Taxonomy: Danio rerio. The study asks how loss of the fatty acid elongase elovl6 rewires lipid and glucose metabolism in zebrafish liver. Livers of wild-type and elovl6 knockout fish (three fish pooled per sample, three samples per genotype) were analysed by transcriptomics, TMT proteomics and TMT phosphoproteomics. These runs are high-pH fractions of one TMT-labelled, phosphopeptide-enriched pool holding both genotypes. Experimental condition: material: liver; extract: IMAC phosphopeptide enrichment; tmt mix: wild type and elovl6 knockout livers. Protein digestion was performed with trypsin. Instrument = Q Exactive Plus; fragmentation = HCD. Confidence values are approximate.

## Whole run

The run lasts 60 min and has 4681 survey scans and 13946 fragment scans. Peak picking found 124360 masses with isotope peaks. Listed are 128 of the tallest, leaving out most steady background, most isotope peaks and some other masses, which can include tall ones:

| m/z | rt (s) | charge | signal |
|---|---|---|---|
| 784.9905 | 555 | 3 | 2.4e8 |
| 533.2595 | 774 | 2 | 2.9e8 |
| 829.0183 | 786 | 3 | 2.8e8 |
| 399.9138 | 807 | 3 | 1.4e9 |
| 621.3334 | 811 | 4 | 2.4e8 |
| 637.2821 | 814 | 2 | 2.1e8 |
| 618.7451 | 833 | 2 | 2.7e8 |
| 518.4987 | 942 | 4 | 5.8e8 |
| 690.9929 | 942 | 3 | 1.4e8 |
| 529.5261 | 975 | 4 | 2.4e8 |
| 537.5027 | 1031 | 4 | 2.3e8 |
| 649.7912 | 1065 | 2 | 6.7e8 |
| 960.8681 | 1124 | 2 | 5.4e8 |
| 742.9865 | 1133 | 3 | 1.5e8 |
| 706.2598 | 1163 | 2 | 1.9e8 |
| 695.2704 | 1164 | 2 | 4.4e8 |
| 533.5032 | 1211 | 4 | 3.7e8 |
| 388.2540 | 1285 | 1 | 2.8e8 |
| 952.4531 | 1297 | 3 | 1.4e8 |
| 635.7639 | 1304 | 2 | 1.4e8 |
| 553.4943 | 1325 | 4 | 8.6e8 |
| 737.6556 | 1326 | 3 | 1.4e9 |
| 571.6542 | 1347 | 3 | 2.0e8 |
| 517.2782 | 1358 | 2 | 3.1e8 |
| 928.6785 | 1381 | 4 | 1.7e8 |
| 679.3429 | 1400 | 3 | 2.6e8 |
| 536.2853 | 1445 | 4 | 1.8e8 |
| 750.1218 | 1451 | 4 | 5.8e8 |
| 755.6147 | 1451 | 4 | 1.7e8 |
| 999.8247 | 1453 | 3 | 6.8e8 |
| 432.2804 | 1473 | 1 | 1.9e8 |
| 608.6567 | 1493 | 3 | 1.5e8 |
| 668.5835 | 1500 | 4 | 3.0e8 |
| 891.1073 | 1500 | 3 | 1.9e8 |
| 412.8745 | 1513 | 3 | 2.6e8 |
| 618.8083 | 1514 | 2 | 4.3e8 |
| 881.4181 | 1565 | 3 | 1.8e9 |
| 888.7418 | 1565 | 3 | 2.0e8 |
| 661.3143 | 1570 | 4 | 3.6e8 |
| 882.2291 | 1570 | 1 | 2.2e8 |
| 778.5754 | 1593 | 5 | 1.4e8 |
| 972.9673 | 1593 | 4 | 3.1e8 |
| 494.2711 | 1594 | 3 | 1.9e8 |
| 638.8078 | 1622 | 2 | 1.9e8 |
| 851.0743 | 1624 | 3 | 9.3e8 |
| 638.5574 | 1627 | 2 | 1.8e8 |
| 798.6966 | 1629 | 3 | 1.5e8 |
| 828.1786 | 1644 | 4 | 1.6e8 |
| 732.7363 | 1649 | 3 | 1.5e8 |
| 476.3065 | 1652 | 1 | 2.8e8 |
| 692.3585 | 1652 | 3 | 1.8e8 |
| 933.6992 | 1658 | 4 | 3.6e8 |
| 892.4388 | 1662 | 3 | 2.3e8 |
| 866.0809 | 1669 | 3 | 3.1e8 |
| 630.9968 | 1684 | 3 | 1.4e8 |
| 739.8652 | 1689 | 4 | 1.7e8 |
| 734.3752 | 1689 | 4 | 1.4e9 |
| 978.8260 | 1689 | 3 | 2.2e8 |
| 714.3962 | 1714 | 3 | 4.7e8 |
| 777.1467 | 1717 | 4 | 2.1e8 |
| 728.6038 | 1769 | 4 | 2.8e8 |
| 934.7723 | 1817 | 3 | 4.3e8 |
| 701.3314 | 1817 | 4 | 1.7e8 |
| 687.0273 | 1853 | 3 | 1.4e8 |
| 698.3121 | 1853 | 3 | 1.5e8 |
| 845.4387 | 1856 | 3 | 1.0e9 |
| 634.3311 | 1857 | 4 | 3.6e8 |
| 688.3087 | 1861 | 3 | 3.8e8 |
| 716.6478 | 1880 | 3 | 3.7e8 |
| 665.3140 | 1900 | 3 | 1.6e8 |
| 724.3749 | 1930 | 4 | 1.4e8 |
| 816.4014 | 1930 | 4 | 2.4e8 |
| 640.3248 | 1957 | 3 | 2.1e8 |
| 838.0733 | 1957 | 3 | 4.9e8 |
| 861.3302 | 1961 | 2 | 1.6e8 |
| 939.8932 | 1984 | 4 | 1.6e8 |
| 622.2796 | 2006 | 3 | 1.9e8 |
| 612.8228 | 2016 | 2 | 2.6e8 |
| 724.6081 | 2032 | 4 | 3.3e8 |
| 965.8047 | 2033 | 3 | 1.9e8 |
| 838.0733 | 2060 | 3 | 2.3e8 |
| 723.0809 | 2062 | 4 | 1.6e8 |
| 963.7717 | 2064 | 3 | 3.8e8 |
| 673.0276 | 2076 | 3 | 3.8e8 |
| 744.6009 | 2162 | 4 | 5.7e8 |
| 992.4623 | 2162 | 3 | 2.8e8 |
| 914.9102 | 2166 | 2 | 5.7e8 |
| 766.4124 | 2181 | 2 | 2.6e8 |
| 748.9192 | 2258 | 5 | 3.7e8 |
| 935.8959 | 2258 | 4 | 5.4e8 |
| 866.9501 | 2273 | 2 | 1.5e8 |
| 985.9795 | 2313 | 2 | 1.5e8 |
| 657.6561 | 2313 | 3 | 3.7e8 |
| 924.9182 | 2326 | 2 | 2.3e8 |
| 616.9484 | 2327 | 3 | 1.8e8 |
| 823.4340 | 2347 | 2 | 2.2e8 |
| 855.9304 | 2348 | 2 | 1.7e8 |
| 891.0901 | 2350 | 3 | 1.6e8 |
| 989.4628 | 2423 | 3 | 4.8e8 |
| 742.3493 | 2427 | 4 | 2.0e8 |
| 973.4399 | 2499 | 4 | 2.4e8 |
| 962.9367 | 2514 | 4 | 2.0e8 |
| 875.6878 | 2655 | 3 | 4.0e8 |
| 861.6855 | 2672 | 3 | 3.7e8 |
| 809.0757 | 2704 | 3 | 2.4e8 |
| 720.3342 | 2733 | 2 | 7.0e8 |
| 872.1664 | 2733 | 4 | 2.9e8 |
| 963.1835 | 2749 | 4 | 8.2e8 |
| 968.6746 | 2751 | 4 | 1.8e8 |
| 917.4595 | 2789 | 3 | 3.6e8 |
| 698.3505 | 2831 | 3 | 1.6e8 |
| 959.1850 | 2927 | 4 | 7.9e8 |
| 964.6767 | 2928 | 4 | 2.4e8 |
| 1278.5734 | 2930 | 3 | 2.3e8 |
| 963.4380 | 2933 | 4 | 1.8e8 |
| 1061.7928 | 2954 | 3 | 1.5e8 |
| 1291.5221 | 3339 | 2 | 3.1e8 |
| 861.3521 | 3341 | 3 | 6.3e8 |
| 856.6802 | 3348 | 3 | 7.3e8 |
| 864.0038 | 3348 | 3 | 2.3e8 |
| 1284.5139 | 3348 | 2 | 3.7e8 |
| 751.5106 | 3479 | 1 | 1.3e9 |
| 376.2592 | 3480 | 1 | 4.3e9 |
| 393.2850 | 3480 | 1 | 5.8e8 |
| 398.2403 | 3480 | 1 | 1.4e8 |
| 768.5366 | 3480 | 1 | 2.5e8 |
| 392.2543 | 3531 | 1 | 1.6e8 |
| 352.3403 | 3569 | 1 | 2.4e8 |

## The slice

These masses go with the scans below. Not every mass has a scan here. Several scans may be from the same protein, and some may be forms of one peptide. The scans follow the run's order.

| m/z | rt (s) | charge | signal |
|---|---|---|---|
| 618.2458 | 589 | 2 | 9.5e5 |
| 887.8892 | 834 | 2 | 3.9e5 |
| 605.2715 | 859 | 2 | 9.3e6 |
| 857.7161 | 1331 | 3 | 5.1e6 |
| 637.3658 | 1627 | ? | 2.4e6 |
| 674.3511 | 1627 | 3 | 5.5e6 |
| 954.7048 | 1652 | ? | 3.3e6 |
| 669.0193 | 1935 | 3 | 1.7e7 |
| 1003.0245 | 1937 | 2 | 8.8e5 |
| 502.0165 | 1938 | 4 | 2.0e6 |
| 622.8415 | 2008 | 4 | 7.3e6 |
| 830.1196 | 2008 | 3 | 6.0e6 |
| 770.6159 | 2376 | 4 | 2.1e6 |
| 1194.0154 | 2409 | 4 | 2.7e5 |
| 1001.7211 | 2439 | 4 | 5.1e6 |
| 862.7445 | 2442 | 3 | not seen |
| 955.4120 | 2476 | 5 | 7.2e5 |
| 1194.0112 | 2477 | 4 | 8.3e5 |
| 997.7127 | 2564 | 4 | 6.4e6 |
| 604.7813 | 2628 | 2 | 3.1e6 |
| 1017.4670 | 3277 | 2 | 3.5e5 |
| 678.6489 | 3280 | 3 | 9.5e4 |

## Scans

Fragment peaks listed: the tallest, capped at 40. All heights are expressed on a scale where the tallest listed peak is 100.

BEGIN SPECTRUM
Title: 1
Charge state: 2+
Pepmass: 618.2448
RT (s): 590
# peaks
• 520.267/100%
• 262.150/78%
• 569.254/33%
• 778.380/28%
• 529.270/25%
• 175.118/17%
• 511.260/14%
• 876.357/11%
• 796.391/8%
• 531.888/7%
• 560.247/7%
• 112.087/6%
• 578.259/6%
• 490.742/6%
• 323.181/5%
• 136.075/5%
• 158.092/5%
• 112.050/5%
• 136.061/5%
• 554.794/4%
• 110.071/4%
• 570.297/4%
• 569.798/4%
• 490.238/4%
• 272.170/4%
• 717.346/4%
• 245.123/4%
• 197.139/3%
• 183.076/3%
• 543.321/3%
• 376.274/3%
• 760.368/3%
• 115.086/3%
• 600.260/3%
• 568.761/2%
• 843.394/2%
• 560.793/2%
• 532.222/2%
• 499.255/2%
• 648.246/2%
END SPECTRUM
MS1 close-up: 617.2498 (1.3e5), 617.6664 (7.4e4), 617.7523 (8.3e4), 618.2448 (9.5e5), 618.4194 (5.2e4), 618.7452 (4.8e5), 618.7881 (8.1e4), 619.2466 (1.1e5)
Likeliest peptide: unassigned

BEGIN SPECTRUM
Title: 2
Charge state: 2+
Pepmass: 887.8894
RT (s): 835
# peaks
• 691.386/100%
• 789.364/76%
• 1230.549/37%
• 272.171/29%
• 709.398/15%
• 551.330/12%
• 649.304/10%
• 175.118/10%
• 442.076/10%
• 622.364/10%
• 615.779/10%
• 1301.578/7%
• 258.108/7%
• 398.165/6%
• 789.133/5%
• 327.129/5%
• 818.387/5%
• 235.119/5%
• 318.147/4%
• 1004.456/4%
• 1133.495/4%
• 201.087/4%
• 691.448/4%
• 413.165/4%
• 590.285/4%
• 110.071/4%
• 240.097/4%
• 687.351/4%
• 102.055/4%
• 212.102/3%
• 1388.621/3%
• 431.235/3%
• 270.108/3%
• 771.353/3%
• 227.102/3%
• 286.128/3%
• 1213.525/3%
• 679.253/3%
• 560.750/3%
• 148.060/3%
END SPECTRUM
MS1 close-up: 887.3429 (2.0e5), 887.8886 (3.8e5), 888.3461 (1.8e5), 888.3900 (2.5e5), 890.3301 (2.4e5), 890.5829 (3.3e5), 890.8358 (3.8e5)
Likeliest peptide: EGAESAPEGEMQQQQR
ID confidence: near certain
Close rivals: none in contention
Peak annotations: 175.118 -> y1, 431.235 -> y3, 687.351 -> y5, 818.387 -> y6, 1004.456 -> y8, 1133.495 -> y9, 1230.549 -> y10, 615.779 -> y10 2+, 1301.578 -> y11, 1388.621 -> y12, 258.108 -> b3, 1213.525 -> y10-NH3, 240.097 -> b3-H2O, 102.055 -> a1, 413.165 -> internal-PEGE

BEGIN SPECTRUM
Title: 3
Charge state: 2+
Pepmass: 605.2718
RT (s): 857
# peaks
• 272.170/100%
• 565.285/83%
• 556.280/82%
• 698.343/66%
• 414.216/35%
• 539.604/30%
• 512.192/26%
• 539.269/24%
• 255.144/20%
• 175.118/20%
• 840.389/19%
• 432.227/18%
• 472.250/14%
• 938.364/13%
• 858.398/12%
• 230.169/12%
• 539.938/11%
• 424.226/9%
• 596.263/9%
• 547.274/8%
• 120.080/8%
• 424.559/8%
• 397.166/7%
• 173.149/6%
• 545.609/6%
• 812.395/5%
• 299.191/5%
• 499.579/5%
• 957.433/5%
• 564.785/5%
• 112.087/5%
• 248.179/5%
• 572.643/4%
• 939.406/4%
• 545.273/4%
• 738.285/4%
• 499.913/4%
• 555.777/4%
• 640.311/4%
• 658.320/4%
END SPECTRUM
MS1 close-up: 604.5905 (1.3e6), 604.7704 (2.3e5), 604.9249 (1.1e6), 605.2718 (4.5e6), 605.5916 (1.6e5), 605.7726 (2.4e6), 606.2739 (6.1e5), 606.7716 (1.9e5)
Likeliest peptide: [TMT6plex]-S[Phospho]DPEAEPR
ID confidence: near certain
Close rivals: none in contention
Peak annotations: 175.118 -> y1, 272.170 -> y2, 472.250 -> y4, 698.343 -> y6, 397.166 -> b1, 512.192 -> b2, 738.285 -> b4, 938.364 -> b6, 255.144 -> y2-NH3, 414.216 -> b2-H3PO4, 640.311 -> b4-H3PO4, 840.389 -> b6-H3PO4, 556.280 -> precursor-H3PO4 2+, 596.263 -> precursor-H2O 2+, 112.087 -> immonium R-NH3, 230.169 -> cleaved tag

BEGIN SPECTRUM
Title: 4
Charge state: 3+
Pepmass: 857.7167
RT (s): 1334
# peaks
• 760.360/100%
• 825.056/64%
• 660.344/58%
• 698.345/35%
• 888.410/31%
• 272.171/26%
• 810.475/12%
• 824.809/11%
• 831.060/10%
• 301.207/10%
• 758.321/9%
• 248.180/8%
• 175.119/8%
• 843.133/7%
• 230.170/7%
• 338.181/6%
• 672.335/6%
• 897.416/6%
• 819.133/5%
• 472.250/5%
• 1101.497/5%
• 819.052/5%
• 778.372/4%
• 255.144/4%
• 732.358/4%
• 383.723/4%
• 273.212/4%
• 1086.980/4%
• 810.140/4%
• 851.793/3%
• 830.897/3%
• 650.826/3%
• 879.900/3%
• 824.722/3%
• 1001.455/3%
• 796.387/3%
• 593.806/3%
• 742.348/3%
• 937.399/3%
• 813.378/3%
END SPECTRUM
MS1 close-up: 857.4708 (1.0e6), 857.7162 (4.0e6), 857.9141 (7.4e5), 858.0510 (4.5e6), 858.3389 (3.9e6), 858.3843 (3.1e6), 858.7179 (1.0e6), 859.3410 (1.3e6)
Relative to scan 3, the neutral mass is about 1361.60 Da heavier. Shared peaks include scan 3's y1, y2, y4 and y6.
Likeliest peptide: [TMT6plex]-APPRDYQENYQS[Phospho]DPEAEPR
ID confidence: near certain
Close rivals: none in contention
Peak annotations: 175.119 -> y1, 272.171 -> y2, 472.250 -> y4, 698.345 -> y6, 813.378 -> y7, 301.207 -> b1, 383.723 -> b5 2+, 593.806 -> b8 2+, 650.826 -> b9 2+, 732.358 -> b10 2+, 796.387 -> b11 2+, 937.399 -> b13 2+, 255.144 -> y2-NH3, 1086.980 -> y18-H3PO4 2+, 830.897 -> b12-H3PO4 2+, 888.410 -> b13-H3PO4 2+, 1001.455 -> b15-H3PO4 2+, 1101.497 -> b17-H3PO4 2+, 273.212 -> a1, 825.056 -> precursor-H3PO4 3+, 230.170 -> cleaved tag

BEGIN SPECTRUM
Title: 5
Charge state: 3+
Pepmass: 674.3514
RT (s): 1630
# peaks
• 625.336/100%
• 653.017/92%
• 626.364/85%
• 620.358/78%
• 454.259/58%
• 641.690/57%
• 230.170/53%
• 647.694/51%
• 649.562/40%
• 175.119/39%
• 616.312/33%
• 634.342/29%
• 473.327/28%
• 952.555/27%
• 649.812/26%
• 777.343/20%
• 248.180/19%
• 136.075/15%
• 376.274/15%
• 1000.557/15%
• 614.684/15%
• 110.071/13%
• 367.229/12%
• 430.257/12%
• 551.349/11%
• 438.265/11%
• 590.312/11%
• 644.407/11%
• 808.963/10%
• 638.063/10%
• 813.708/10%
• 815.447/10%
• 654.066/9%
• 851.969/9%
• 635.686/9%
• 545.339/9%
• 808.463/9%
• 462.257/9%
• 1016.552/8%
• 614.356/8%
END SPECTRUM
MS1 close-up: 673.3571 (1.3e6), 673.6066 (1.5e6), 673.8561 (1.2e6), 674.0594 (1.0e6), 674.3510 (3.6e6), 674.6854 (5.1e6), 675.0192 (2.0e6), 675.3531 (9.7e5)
Likeliest peptide: [TMT6plex]-HAIMRS[Phospho]PQM[Oxidation]VSAIVR
ID confidence: toss-up
Close rivals: [TMT6plex]-HAIM[Oxidation]RS[Phospho]PQMVSAIVR - toss-up
These differ only in where the modification sits.
Peak annotations for the leading candidate: 175.119 -> y1, 545.339 -> y5, 644.407 -> y6, 1016.552 -> y9, 367.229 -> b1, 438.265 -> b2, 551.349 -> b3, 952.555 -> y9-CH4SO, 454.259 -> b6-H3PO4 2+, 641.690 -> precursor-H3PO4 3+, 653.017 -> precursor-CH4SO 3+, 110.071 -> immonium H, 230.170 -> cleaved tag

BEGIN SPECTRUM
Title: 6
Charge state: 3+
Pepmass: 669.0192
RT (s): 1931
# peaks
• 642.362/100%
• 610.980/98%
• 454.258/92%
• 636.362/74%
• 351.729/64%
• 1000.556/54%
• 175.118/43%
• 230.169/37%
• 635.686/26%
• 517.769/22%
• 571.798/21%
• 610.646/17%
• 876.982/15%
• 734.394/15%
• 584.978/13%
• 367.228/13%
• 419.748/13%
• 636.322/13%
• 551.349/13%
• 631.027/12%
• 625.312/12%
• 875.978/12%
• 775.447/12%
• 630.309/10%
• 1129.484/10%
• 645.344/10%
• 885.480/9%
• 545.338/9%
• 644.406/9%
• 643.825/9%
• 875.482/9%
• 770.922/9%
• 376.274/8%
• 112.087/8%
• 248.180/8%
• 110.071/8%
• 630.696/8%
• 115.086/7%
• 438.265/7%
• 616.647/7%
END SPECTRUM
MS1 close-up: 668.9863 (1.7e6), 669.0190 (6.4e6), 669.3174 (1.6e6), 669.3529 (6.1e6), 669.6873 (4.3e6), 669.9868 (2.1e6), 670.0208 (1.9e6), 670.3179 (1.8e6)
Likeliest peptide: [TMT6plex]-HAIMRS[Phospho]PQMVSAIVR
ID confidence: near certain
Close rivals: none in contention
Peak annotations: 175.118 -> y1, 545.338 -> y5, 644.406 -> y6, 775.447 -> y7, 1000.556 -> y9, 367.228 -> b1, 438.265 -> b2, 551.349 -> b3, 419.748 -> b5 2+, 770.922 -> y14-H3PO4 2+, 454.258 -> b6-H3PO4 2+, 636.362 -> precursor-H3PO4 3+, 110.071 -> immonium H, 112.087 -> immonium R-NH3, 230.169 -> cleaved tag

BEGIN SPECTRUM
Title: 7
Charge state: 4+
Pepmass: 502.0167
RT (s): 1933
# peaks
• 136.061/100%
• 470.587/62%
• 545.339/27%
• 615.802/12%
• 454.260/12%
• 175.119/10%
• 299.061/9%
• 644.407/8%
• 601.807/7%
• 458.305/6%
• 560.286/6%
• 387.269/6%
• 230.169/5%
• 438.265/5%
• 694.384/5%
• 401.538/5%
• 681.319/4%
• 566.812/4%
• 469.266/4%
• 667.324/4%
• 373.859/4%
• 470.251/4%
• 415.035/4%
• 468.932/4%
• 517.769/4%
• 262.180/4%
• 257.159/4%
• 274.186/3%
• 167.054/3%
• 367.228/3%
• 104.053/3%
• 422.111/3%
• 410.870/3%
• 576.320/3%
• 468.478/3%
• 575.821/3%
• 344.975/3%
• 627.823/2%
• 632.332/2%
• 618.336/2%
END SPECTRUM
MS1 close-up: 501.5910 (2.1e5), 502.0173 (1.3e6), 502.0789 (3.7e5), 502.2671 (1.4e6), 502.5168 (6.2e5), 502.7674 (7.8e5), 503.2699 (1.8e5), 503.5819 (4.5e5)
Same neutral mass as scan 6, in a different charge state and at about the same time. The peaks in common include scan 6's b1, b2, y1, y5 and y6.
Likeliest peptide: [TMT6plex]-HAIMRS[Phospho]PQMVSAIVR
ID confidence: near certain
Close rivals: none in contention
Peak annotations: 175.119 -> y1, 274.186 -> y2, 387.269 -> y3, 458.305 -> y4, 545.339 -> y5, 644.407 -> y6, 367.228 -> b1, 438.265 -> b2, 615.802 -> b8 2+, 410.870 -> b8 3+, 681.319 -> b9 2+, 257.159 -> y2-NH3, 454.260 -> b6-H3PO4 2+, 566.812 -> b8-H3PO4 2+, 632.332 -> b9-H3PO4 2+, 104.053 -> immonium M, 230.169 -> cleaved tag

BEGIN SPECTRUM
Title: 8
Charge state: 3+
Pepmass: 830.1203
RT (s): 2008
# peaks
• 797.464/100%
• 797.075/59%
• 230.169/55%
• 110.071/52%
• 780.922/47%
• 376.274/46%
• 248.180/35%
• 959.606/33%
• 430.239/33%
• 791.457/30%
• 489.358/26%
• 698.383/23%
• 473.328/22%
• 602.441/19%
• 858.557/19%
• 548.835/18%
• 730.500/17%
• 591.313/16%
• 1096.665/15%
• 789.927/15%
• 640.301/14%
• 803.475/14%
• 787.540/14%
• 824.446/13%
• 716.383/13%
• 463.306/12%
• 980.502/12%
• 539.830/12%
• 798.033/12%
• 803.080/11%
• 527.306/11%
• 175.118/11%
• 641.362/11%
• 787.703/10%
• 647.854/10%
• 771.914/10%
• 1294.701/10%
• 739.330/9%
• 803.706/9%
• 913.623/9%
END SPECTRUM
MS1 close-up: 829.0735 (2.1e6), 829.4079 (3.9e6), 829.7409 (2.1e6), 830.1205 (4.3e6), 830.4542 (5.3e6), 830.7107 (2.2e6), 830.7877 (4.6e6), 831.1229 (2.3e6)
Likeliest peptide: [TMT6plex]-RAS[Phospho]DGGANIQLHTQQLLK[TMT6plex]
ID confidence: near certain
Close rivals: none in contention
Peak annotations: 376.274 -> y1, 489.358 -> y2, 602.441 -> y3, 730.500 -> y4, 858.557 -> y5, 959.606 -> y6, 1096.665 -> y7, 548.835 -> y7 2+, 739.330 -> b4, 640.301 -> b10 2+, 539.830 -> y7-H2O 2+, 591.313 -> b10-H3PO4 2+, 1294.701 -> b11-H3PO4, 647.854 -> b11-H3PO4 2+, 716.383 -> b12-H3PO4 2+, 797.464 -> precursor-H3PO4 3+, 824.446 -> precursor-NH3 3+, 110.071 -> immonium H, 230.169 -> cleaved tag

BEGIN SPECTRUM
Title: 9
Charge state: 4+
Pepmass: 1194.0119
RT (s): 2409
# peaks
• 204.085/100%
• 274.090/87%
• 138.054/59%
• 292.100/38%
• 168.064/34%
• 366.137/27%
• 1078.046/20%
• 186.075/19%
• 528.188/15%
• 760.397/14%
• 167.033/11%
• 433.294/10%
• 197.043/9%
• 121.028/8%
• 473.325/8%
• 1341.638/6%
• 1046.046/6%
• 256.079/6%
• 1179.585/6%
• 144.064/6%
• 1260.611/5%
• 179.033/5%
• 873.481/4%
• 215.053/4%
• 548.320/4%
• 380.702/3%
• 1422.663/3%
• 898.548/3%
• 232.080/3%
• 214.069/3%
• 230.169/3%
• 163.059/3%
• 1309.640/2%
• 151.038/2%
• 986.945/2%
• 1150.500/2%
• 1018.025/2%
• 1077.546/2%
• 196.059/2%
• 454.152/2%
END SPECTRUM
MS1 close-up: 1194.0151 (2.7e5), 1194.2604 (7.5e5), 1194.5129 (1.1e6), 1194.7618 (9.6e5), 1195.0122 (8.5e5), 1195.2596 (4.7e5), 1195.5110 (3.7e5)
Likeliest peptide: [TMT6plex]-GN[Glycan:HexNAc4Hex7NeuAc3]TSM[Oxidation]MIVLPDDGK[TMT6plex] selected as M+1
ID confidence: very likely
Close rivals: none in contention
Peak annotations: 433.294 -> y2, 548.320 -> y3, 760.397 -> y5, 380.702 -> y5 2+, 873.481 -> y6, 138.054 -> HexNAc fragment, 144.064 -> HexNAc fragment, 168.064 -> HexNAc-2H2O, 186.075 -> HexNAc-H2O, 204.085 -> HexNAc, 274.090 -> NeuAc-H2O, 292.100 -> NeuAc, 366.137 -> HexHexNAc, 528.188 -> Hex2HexNAc, 1078.046 -> Y1 2+, 1179.585 -> Y2 2+, 1260.611 -> Y3 2+, 1341.638 -> Y4 2+, 1422.663 -> Y5 2+, 230.169 -> cleaved tag

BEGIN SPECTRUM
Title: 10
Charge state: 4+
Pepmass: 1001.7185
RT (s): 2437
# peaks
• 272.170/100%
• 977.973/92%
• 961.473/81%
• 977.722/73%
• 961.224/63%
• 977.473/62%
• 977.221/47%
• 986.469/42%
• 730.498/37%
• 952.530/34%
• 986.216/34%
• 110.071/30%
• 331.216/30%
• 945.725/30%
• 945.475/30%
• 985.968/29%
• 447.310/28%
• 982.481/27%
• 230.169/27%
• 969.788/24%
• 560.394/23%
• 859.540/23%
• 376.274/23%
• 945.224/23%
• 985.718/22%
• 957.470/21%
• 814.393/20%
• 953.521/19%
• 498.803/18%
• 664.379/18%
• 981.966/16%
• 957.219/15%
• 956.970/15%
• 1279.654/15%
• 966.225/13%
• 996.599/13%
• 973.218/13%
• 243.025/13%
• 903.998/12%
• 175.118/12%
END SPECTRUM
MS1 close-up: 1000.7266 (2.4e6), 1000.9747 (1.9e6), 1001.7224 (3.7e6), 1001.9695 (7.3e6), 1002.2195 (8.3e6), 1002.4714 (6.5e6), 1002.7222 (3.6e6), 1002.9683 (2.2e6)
Likeliest peptide: [TMT6plex]-TPPEC[Carbamidomethyl]PAPSLPHS[Phospho]ESMEEDEM[Oxidation]PAYHEGLLAK[TMT6plex]
ID confidence: long shot
Close rivals: [TMT6plex]-TPPEC[Carbamidomethyl]PAPSLPHS[Phospho]ESM[Oxidation]EEDEMPAYHEGLLAK[TMT6plex] - long shot; [TMT6plex]-TPPEC[Carbamidomethyl]PAPSLPHSES[Phospho]M[Oxidation]EEDEMPAYHEGLLAK[TMT6plex] - long shot; [TMT6plex]-TPPEC[Carbamidomethyl]PAPS[Phospho]LPHSESM[Oxidation]EEDEMPAYHEGLLAK[TMT6plex] - long shot
These differ only in where the modification sits.
Peak annotations for the leading candidate: 376.274 -> y1, 447.310 -> y2, 560.394 -> y3, 730.498 -> y5, 859.540 -> y6, 996.599 -> y7, 498.803 -> y7 2+, 664.379 -> y10 2+, 331.216 -> b1, 814.393 -> b5, 982.481 -> b7, 1279.654 -> b10, 110.071 -> immonium H, 230.169 -> cleaved tag

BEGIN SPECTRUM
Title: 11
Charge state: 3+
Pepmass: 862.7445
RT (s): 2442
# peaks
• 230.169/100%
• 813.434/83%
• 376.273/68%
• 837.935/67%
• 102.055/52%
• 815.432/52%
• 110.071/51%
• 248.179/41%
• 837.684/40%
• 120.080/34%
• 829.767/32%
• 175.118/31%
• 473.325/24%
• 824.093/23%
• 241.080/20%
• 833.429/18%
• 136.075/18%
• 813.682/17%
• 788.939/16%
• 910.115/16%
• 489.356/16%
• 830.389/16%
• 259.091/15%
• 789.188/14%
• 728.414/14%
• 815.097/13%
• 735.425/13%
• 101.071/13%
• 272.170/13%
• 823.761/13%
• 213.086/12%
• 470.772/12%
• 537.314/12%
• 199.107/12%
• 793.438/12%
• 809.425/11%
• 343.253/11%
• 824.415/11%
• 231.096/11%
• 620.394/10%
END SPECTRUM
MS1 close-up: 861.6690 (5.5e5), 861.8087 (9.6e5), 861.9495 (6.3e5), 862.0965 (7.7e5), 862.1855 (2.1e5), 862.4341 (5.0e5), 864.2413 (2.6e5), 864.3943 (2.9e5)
Likeliest peptide: not identified

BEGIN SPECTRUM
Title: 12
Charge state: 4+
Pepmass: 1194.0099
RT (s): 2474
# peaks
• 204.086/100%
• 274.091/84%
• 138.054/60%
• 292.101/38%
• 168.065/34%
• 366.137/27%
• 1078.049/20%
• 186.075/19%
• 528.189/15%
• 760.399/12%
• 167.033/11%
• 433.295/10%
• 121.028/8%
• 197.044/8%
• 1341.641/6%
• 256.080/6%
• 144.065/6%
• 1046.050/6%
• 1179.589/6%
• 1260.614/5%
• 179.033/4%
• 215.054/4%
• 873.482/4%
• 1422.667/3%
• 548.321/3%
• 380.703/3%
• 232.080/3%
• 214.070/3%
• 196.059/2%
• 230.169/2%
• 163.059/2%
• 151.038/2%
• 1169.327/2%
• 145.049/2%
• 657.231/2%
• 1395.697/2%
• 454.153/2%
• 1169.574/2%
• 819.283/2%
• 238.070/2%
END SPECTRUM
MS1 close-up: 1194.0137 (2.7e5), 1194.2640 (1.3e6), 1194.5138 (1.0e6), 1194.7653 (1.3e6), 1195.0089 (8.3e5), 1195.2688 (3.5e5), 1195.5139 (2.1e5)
Likeliest peptide: [TMT6plex]-GN[Glycan:HexNAc4Hex7NeuAc3]TSM[Oxidation]MIVLPDDGK[TMT6plex] selected as M+1
ID confidence: very likely
Close rivals: none in contention
Peak annotations: 433.295 -> y2, 548.321 -> y3, 760.399 -> y5, 380.703 -> y5 2+, 873.482 -> y6, 138.054 -> HexNAc fragment, 144.065 -> HexNAc fragment, 168.065 -> HexNAc-2H2O, 186.075 -> HexNAc-H2O, 204.086 -> HexNAc, 274.091 -> NeuAc-H2O, 292.101 -> NeuAc, 366.137 -> HexHexNAc, 528.189 -> Hex2HexNAc, 657.231 -> HexHexNAcNeuAc, 1078.049 -> Y1 2+, 1179.589 -> Y2 2+, 1260.614 -> Y3 2+, 1341.641 -> Y4 2+, 1422.667 -> Y5 2+, 230.169 -> cleaved tag

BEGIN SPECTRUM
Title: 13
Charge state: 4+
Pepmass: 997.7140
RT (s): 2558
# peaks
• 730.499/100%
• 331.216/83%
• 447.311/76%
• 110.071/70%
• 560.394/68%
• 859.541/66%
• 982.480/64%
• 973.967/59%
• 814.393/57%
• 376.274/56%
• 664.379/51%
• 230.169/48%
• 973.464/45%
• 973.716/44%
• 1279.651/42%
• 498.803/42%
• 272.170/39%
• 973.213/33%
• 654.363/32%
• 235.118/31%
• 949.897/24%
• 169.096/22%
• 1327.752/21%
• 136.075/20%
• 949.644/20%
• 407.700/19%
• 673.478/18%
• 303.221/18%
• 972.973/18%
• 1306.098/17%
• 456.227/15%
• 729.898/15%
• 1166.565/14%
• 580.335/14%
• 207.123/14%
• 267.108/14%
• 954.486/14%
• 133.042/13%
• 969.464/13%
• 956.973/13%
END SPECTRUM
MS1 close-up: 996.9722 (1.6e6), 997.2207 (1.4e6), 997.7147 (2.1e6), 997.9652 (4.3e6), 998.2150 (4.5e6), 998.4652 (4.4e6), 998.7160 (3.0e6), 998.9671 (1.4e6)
Likeliest peptide: [TMT6plex]-TPPEC[Carbamidomethyl]PAPSLPHS[Phospho]ESMEEDEMPAYHEGLLAK[TMT6plex]
ID confidence: toss-up
Close rivals: [TMT6plex]-TPPEC[Carbamidomethyl]PAPSLPHSES[Phospho]MEEDEMPAYHEGLLAK[TMT6plex] - toss-up
These differ only in where the modification sits.
Peak annotations for the leading candidate: 376.274 -> y1, 447.311 -> y2, 560.394 -> y3, 673.478 -> y4, 730.499 -> y5, 859.541 -> y6, 498.803 -> y7 2+, 580.335 -> y8 2+, 1327.752 -> y10, 664.379 -> y10 2+, 729.898 -> y11 2+, 331.216 -> b1, 654.363 -> b4, 814.393 -> b5, 982.480 -> b7, 1166.565 -> b9, 1279.651 -> b10, 1306.098 -> y21-H3PO4 2+, 303.221 -> a1, 954.486 -> a7, 973.213 -> precursor-H3PO4 4+, 169.096 -> internal-PA, 207.123 -> internal-PH-CO, 235.118 -> internal-PH, 267.108 -> internal-HE, 110.071 -> immonium H, 133.042 -> immonium C(cam), 136.075 -> immonium Y, 230.169 -> cleaved tag, 973.464 -> precursor-H3PO4 4+ isotope, 973.716 -> precursor-H3PO4 4+ 2nd isotope, 973.967 -> precursor-H3PO4 4+ 3rd isotope

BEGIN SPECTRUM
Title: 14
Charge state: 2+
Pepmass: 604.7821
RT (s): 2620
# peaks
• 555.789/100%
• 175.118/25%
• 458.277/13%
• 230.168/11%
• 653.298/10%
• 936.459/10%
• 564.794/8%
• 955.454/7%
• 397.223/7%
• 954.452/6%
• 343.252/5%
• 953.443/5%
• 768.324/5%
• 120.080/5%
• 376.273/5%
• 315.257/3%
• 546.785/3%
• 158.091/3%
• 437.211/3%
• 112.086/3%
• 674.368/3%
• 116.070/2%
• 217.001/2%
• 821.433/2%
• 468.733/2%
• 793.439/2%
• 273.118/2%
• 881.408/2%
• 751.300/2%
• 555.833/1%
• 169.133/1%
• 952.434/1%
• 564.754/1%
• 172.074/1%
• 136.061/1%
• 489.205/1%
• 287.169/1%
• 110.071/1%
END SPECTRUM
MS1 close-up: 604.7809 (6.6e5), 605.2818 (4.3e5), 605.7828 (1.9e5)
Likeliest peptide: [TMT6plex]-IDFS[Phospho]FDR
ID confidence: likely
Close rivals: none in contention
Peak annotations: 175.118 -> y1, 437.211 -> y3, 343.252 -> b1, 458.277 -> b2, 158.091 -> y1-NH3, 273.118 -> y2-NH3, 653.298 -> y5-H3PO4, 768.324 -> y6-H3PO4, 674.368 -> b4-H3PO4, 821.433 -> b5-H3PO4, 936.459 -> b6-H3PO4, 315.257 -> a1, 555.789 -> precursor-H3PO4 2+, 112.086 -> immonium R-NH3, 120.080 -> immonium F, 230.168 -> cleaved tag

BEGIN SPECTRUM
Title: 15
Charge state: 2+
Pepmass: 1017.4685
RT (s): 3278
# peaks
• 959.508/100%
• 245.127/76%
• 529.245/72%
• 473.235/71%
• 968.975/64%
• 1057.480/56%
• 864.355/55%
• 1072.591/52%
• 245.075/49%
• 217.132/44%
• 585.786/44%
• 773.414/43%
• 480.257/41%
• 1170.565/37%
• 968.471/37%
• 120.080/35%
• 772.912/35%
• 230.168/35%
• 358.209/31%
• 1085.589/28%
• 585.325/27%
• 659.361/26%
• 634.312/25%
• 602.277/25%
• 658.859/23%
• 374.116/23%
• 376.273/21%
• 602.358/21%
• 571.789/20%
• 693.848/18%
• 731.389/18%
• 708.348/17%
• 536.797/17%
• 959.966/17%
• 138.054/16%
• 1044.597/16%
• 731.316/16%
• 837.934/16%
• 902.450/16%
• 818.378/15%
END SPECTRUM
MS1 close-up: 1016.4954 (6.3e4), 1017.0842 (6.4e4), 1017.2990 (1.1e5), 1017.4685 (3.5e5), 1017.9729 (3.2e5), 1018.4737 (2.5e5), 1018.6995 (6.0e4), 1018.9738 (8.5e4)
Likeliest peptide: [TMT6plex]-RFS[Phospho]ELDIPFIDEED
ID confidence: near certain
Close rivals: none in contention
Peak annotations: 864.355 -> y7, 1057.480 -> b6, 1170.565 -> b7, 585.786 -> b7 2+, 634.312 -> b8 2+, 245.075 -> y2-H2O, 374.116 -> y3-H2O, 602.358 -> b3-H3PO4, 959.508 -> b6-H3PO4, 1072.591 -> b7-H3PO4, 536.797 -> b7-H3PO4 2+, 585.325 -> b8-H3PO4 2+, 658.859 -> b9-H3PO4 2+, 772.912 -> b11-H3PO4 2+, 968.471 -> precursor-H3PO4 2+, 217.132 -> internal-PF-CO, 245.127 -> internal-PF, 358.209 -> internal-IPF, 473.235 -> internal-DIPF, 602.277 -> internal-PFIDE, 731.316 -> internal-PFIDEE, 120.080 -> immonium F, 230.168 -> cleaved tag, 659.361 -> b9-H3PO4 2+ isotope, 773.414 -> b11-H3PO4 2+ isotope, 968.975 -> precursor-H3PO4 2+ isotope

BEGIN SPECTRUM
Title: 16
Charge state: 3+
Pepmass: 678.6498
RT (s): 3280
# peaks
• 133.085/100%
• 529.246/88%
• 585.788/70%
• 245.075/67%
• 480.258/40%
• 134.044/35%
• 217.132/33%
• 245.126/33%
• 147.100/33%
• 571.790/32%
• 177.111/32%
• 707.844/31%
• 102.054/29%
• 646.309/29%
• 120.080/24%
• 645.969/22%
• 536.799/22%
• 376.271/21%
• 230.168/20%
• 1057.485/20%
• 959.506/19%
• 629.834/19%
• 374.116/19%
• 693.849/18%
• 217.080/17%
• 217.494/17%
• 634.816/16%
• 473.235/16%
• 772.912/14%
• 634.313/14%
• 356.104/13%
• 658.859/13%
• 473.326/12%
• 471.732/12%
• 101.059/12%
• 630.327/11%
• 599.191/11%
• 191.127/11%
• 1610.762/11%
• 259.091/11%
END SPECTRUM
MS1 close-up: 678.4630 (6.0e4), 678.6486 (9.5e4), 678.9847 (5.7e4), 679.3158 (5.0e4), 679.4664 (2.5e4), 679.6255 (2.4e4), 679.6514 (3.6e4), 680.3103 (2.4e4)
Same neutral mass as scan 15, in a different charge state and at about the same time. Shared peaks include scan 15's b6, b7 2+ and b8 2+.
Likeliest peptide: [TMT6plex]-RFS[Phospho]ELDIPFIDEED
ID confidence: near certain
Close rivals: none in contention
Peak annotations: 134.044 -> y1, 471.732 -> b5 2+, 1057.485 -> b6, 529.246 -> b6 2+, 585.788 -> b7 2+, 634.313 -> b8 2+, 707.844 -> b9 2+, 245.075 -> y2-H2O, 374.116 -> y3-H2O, 959.506 -> b6-H3PO4, 480.258 -> b6-H3PO4 2+, 536.799 -> b7-H3PO4 2+, 658.859 -> b9-H3PO4 2+, 772.912 -> b11-H3PO4 2+, 217.132 -> internal-PF-CO, 245.126 -> internal-PF, 259.091 -> internal-EE, 473.235 -> internal-DIPF, 102.054 -> immonium E, 120.080 -> immonium F, 230.168 -> cleaved tag, 634.816 -> b8 2+ isotope

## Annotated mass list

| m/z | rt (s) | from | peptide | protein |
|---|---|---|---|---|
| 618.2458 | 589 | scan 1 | no label | - |
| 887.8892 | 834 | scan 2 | EGAESAPEGEMQQQQR | ybx1 |
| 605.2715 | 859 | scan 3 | [TMT6plex]-S[Phospho]DPEAEPR | ybx1 |
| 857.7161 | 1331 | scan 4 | [TMT6plex]-APPRDYQENYQS[Phospho]DPEAEPR | ybx1 |
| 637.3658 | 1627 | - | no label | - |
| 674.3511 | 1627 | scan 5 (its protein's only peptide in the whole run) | [TMT6plex]-HAIMRS[Phospho]PQM[Oxidation]VSAIVR (site uncertain) | ctnnb1 (rests on one peptide) |
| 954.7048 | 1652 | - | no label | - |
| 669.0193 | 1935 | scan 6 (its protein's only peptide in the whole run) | [TMT6plex]-HAIMRS[Phospho]PQMVSAIVR | ctnnb1 (rests on one peptide) |
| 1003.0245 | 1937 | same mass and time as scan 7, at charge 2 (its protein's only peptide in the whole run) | [TMT6plex]-HAIMRS[Phospho]PQMVSAIVR | ctnnb1 (rests on one peptide) |
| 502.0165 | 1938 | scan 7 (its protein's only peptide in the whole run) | [TMT6plex]-HAIMRS[Phospho]PQMVSAIVR | ctnnb1 (rests on one peptide) |
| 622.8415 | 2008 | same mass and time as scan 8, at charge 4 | [TMT6plex]-RAS[Phospho]DGGANIQLHTQQLLK[TMT6plex] | zgc:66101 |
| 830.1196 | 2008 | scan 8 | [TMT6plex]-RAS[Phospho]DGGANIQLHTQQLLK[TMT6plex] | zgc:66101 |
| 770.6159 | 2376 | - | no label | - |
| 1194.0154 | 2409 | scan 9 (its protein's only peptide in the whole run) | [TMT6plex]-GN[Glycan:HexNAc4Hex7NeuAc3]TSM[Oxidation]MIVLPDDGK[TMT6plex] selected as M+1 | serpina1 (rests on one peptide) |
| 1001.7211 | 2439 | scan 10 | [TMT6plex]-TPPEC[Carbamidomethyl]PAPSLPHS[Phospho]ESMEEDEM[Oxidation]PAYHEGLLAK[TMT6plex] (site uncertain) | zgc:66101 |
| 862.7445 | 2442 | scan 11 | no label | - |
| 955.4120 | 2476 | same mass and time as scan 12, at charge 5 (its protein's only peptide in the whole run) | [TMT6plex]-GN[Glycan:HexNAc4Hex7NeuAc3]TSM[Oxidation]MIVLPDDGK[TMT6plex] selected as M+1 | serpina1 (rests on one peptide) |
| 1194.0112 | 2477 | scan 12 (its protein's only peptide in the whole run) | [TMT6plex]-GN[Glycan:HexNAc4Hex7NeuAc3]TSM[Oxidation]MIVLPDDGK[TMT6plex] selected as M+1 | serpina1 (rests on one peptide) |
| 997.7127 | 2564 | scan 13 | [TMT6plex]-TPPEC[Carbamidomethyl]PAPSLPHS[Phospho]ESMEEDEMPAYHEGLLAK[TMT6plex] (site uncertain) | zgc:66101 |
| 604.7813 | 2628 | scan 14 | [TMT6plex]-IDFS[Phospho]FDR (uncertain) | myo9b, if the peptide is right |
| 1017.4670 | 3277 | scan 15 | [TMT6plex]-RFS[Phospho]ELDIPFIDEED | myo9b |
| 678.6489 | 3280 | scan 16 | [TMT6plex]-RFS[Phospho]ELDIPFIDEED | myo9b |

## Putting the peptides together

- Scans 2, 3 and 4: 3 peptides of Y-box-binding protein 1 (ybx1, B5DE31). These scans cover residues 133-151 and 155-170 of its 310 residues.
- Scans 8, 10 and 13: 2 peptides of Serine/threonine-protein kinase SIK3 homolog (zgc:66101, Q6NSM8). These scans cover residues 532-549 and 988-1018 of its 1187 residues.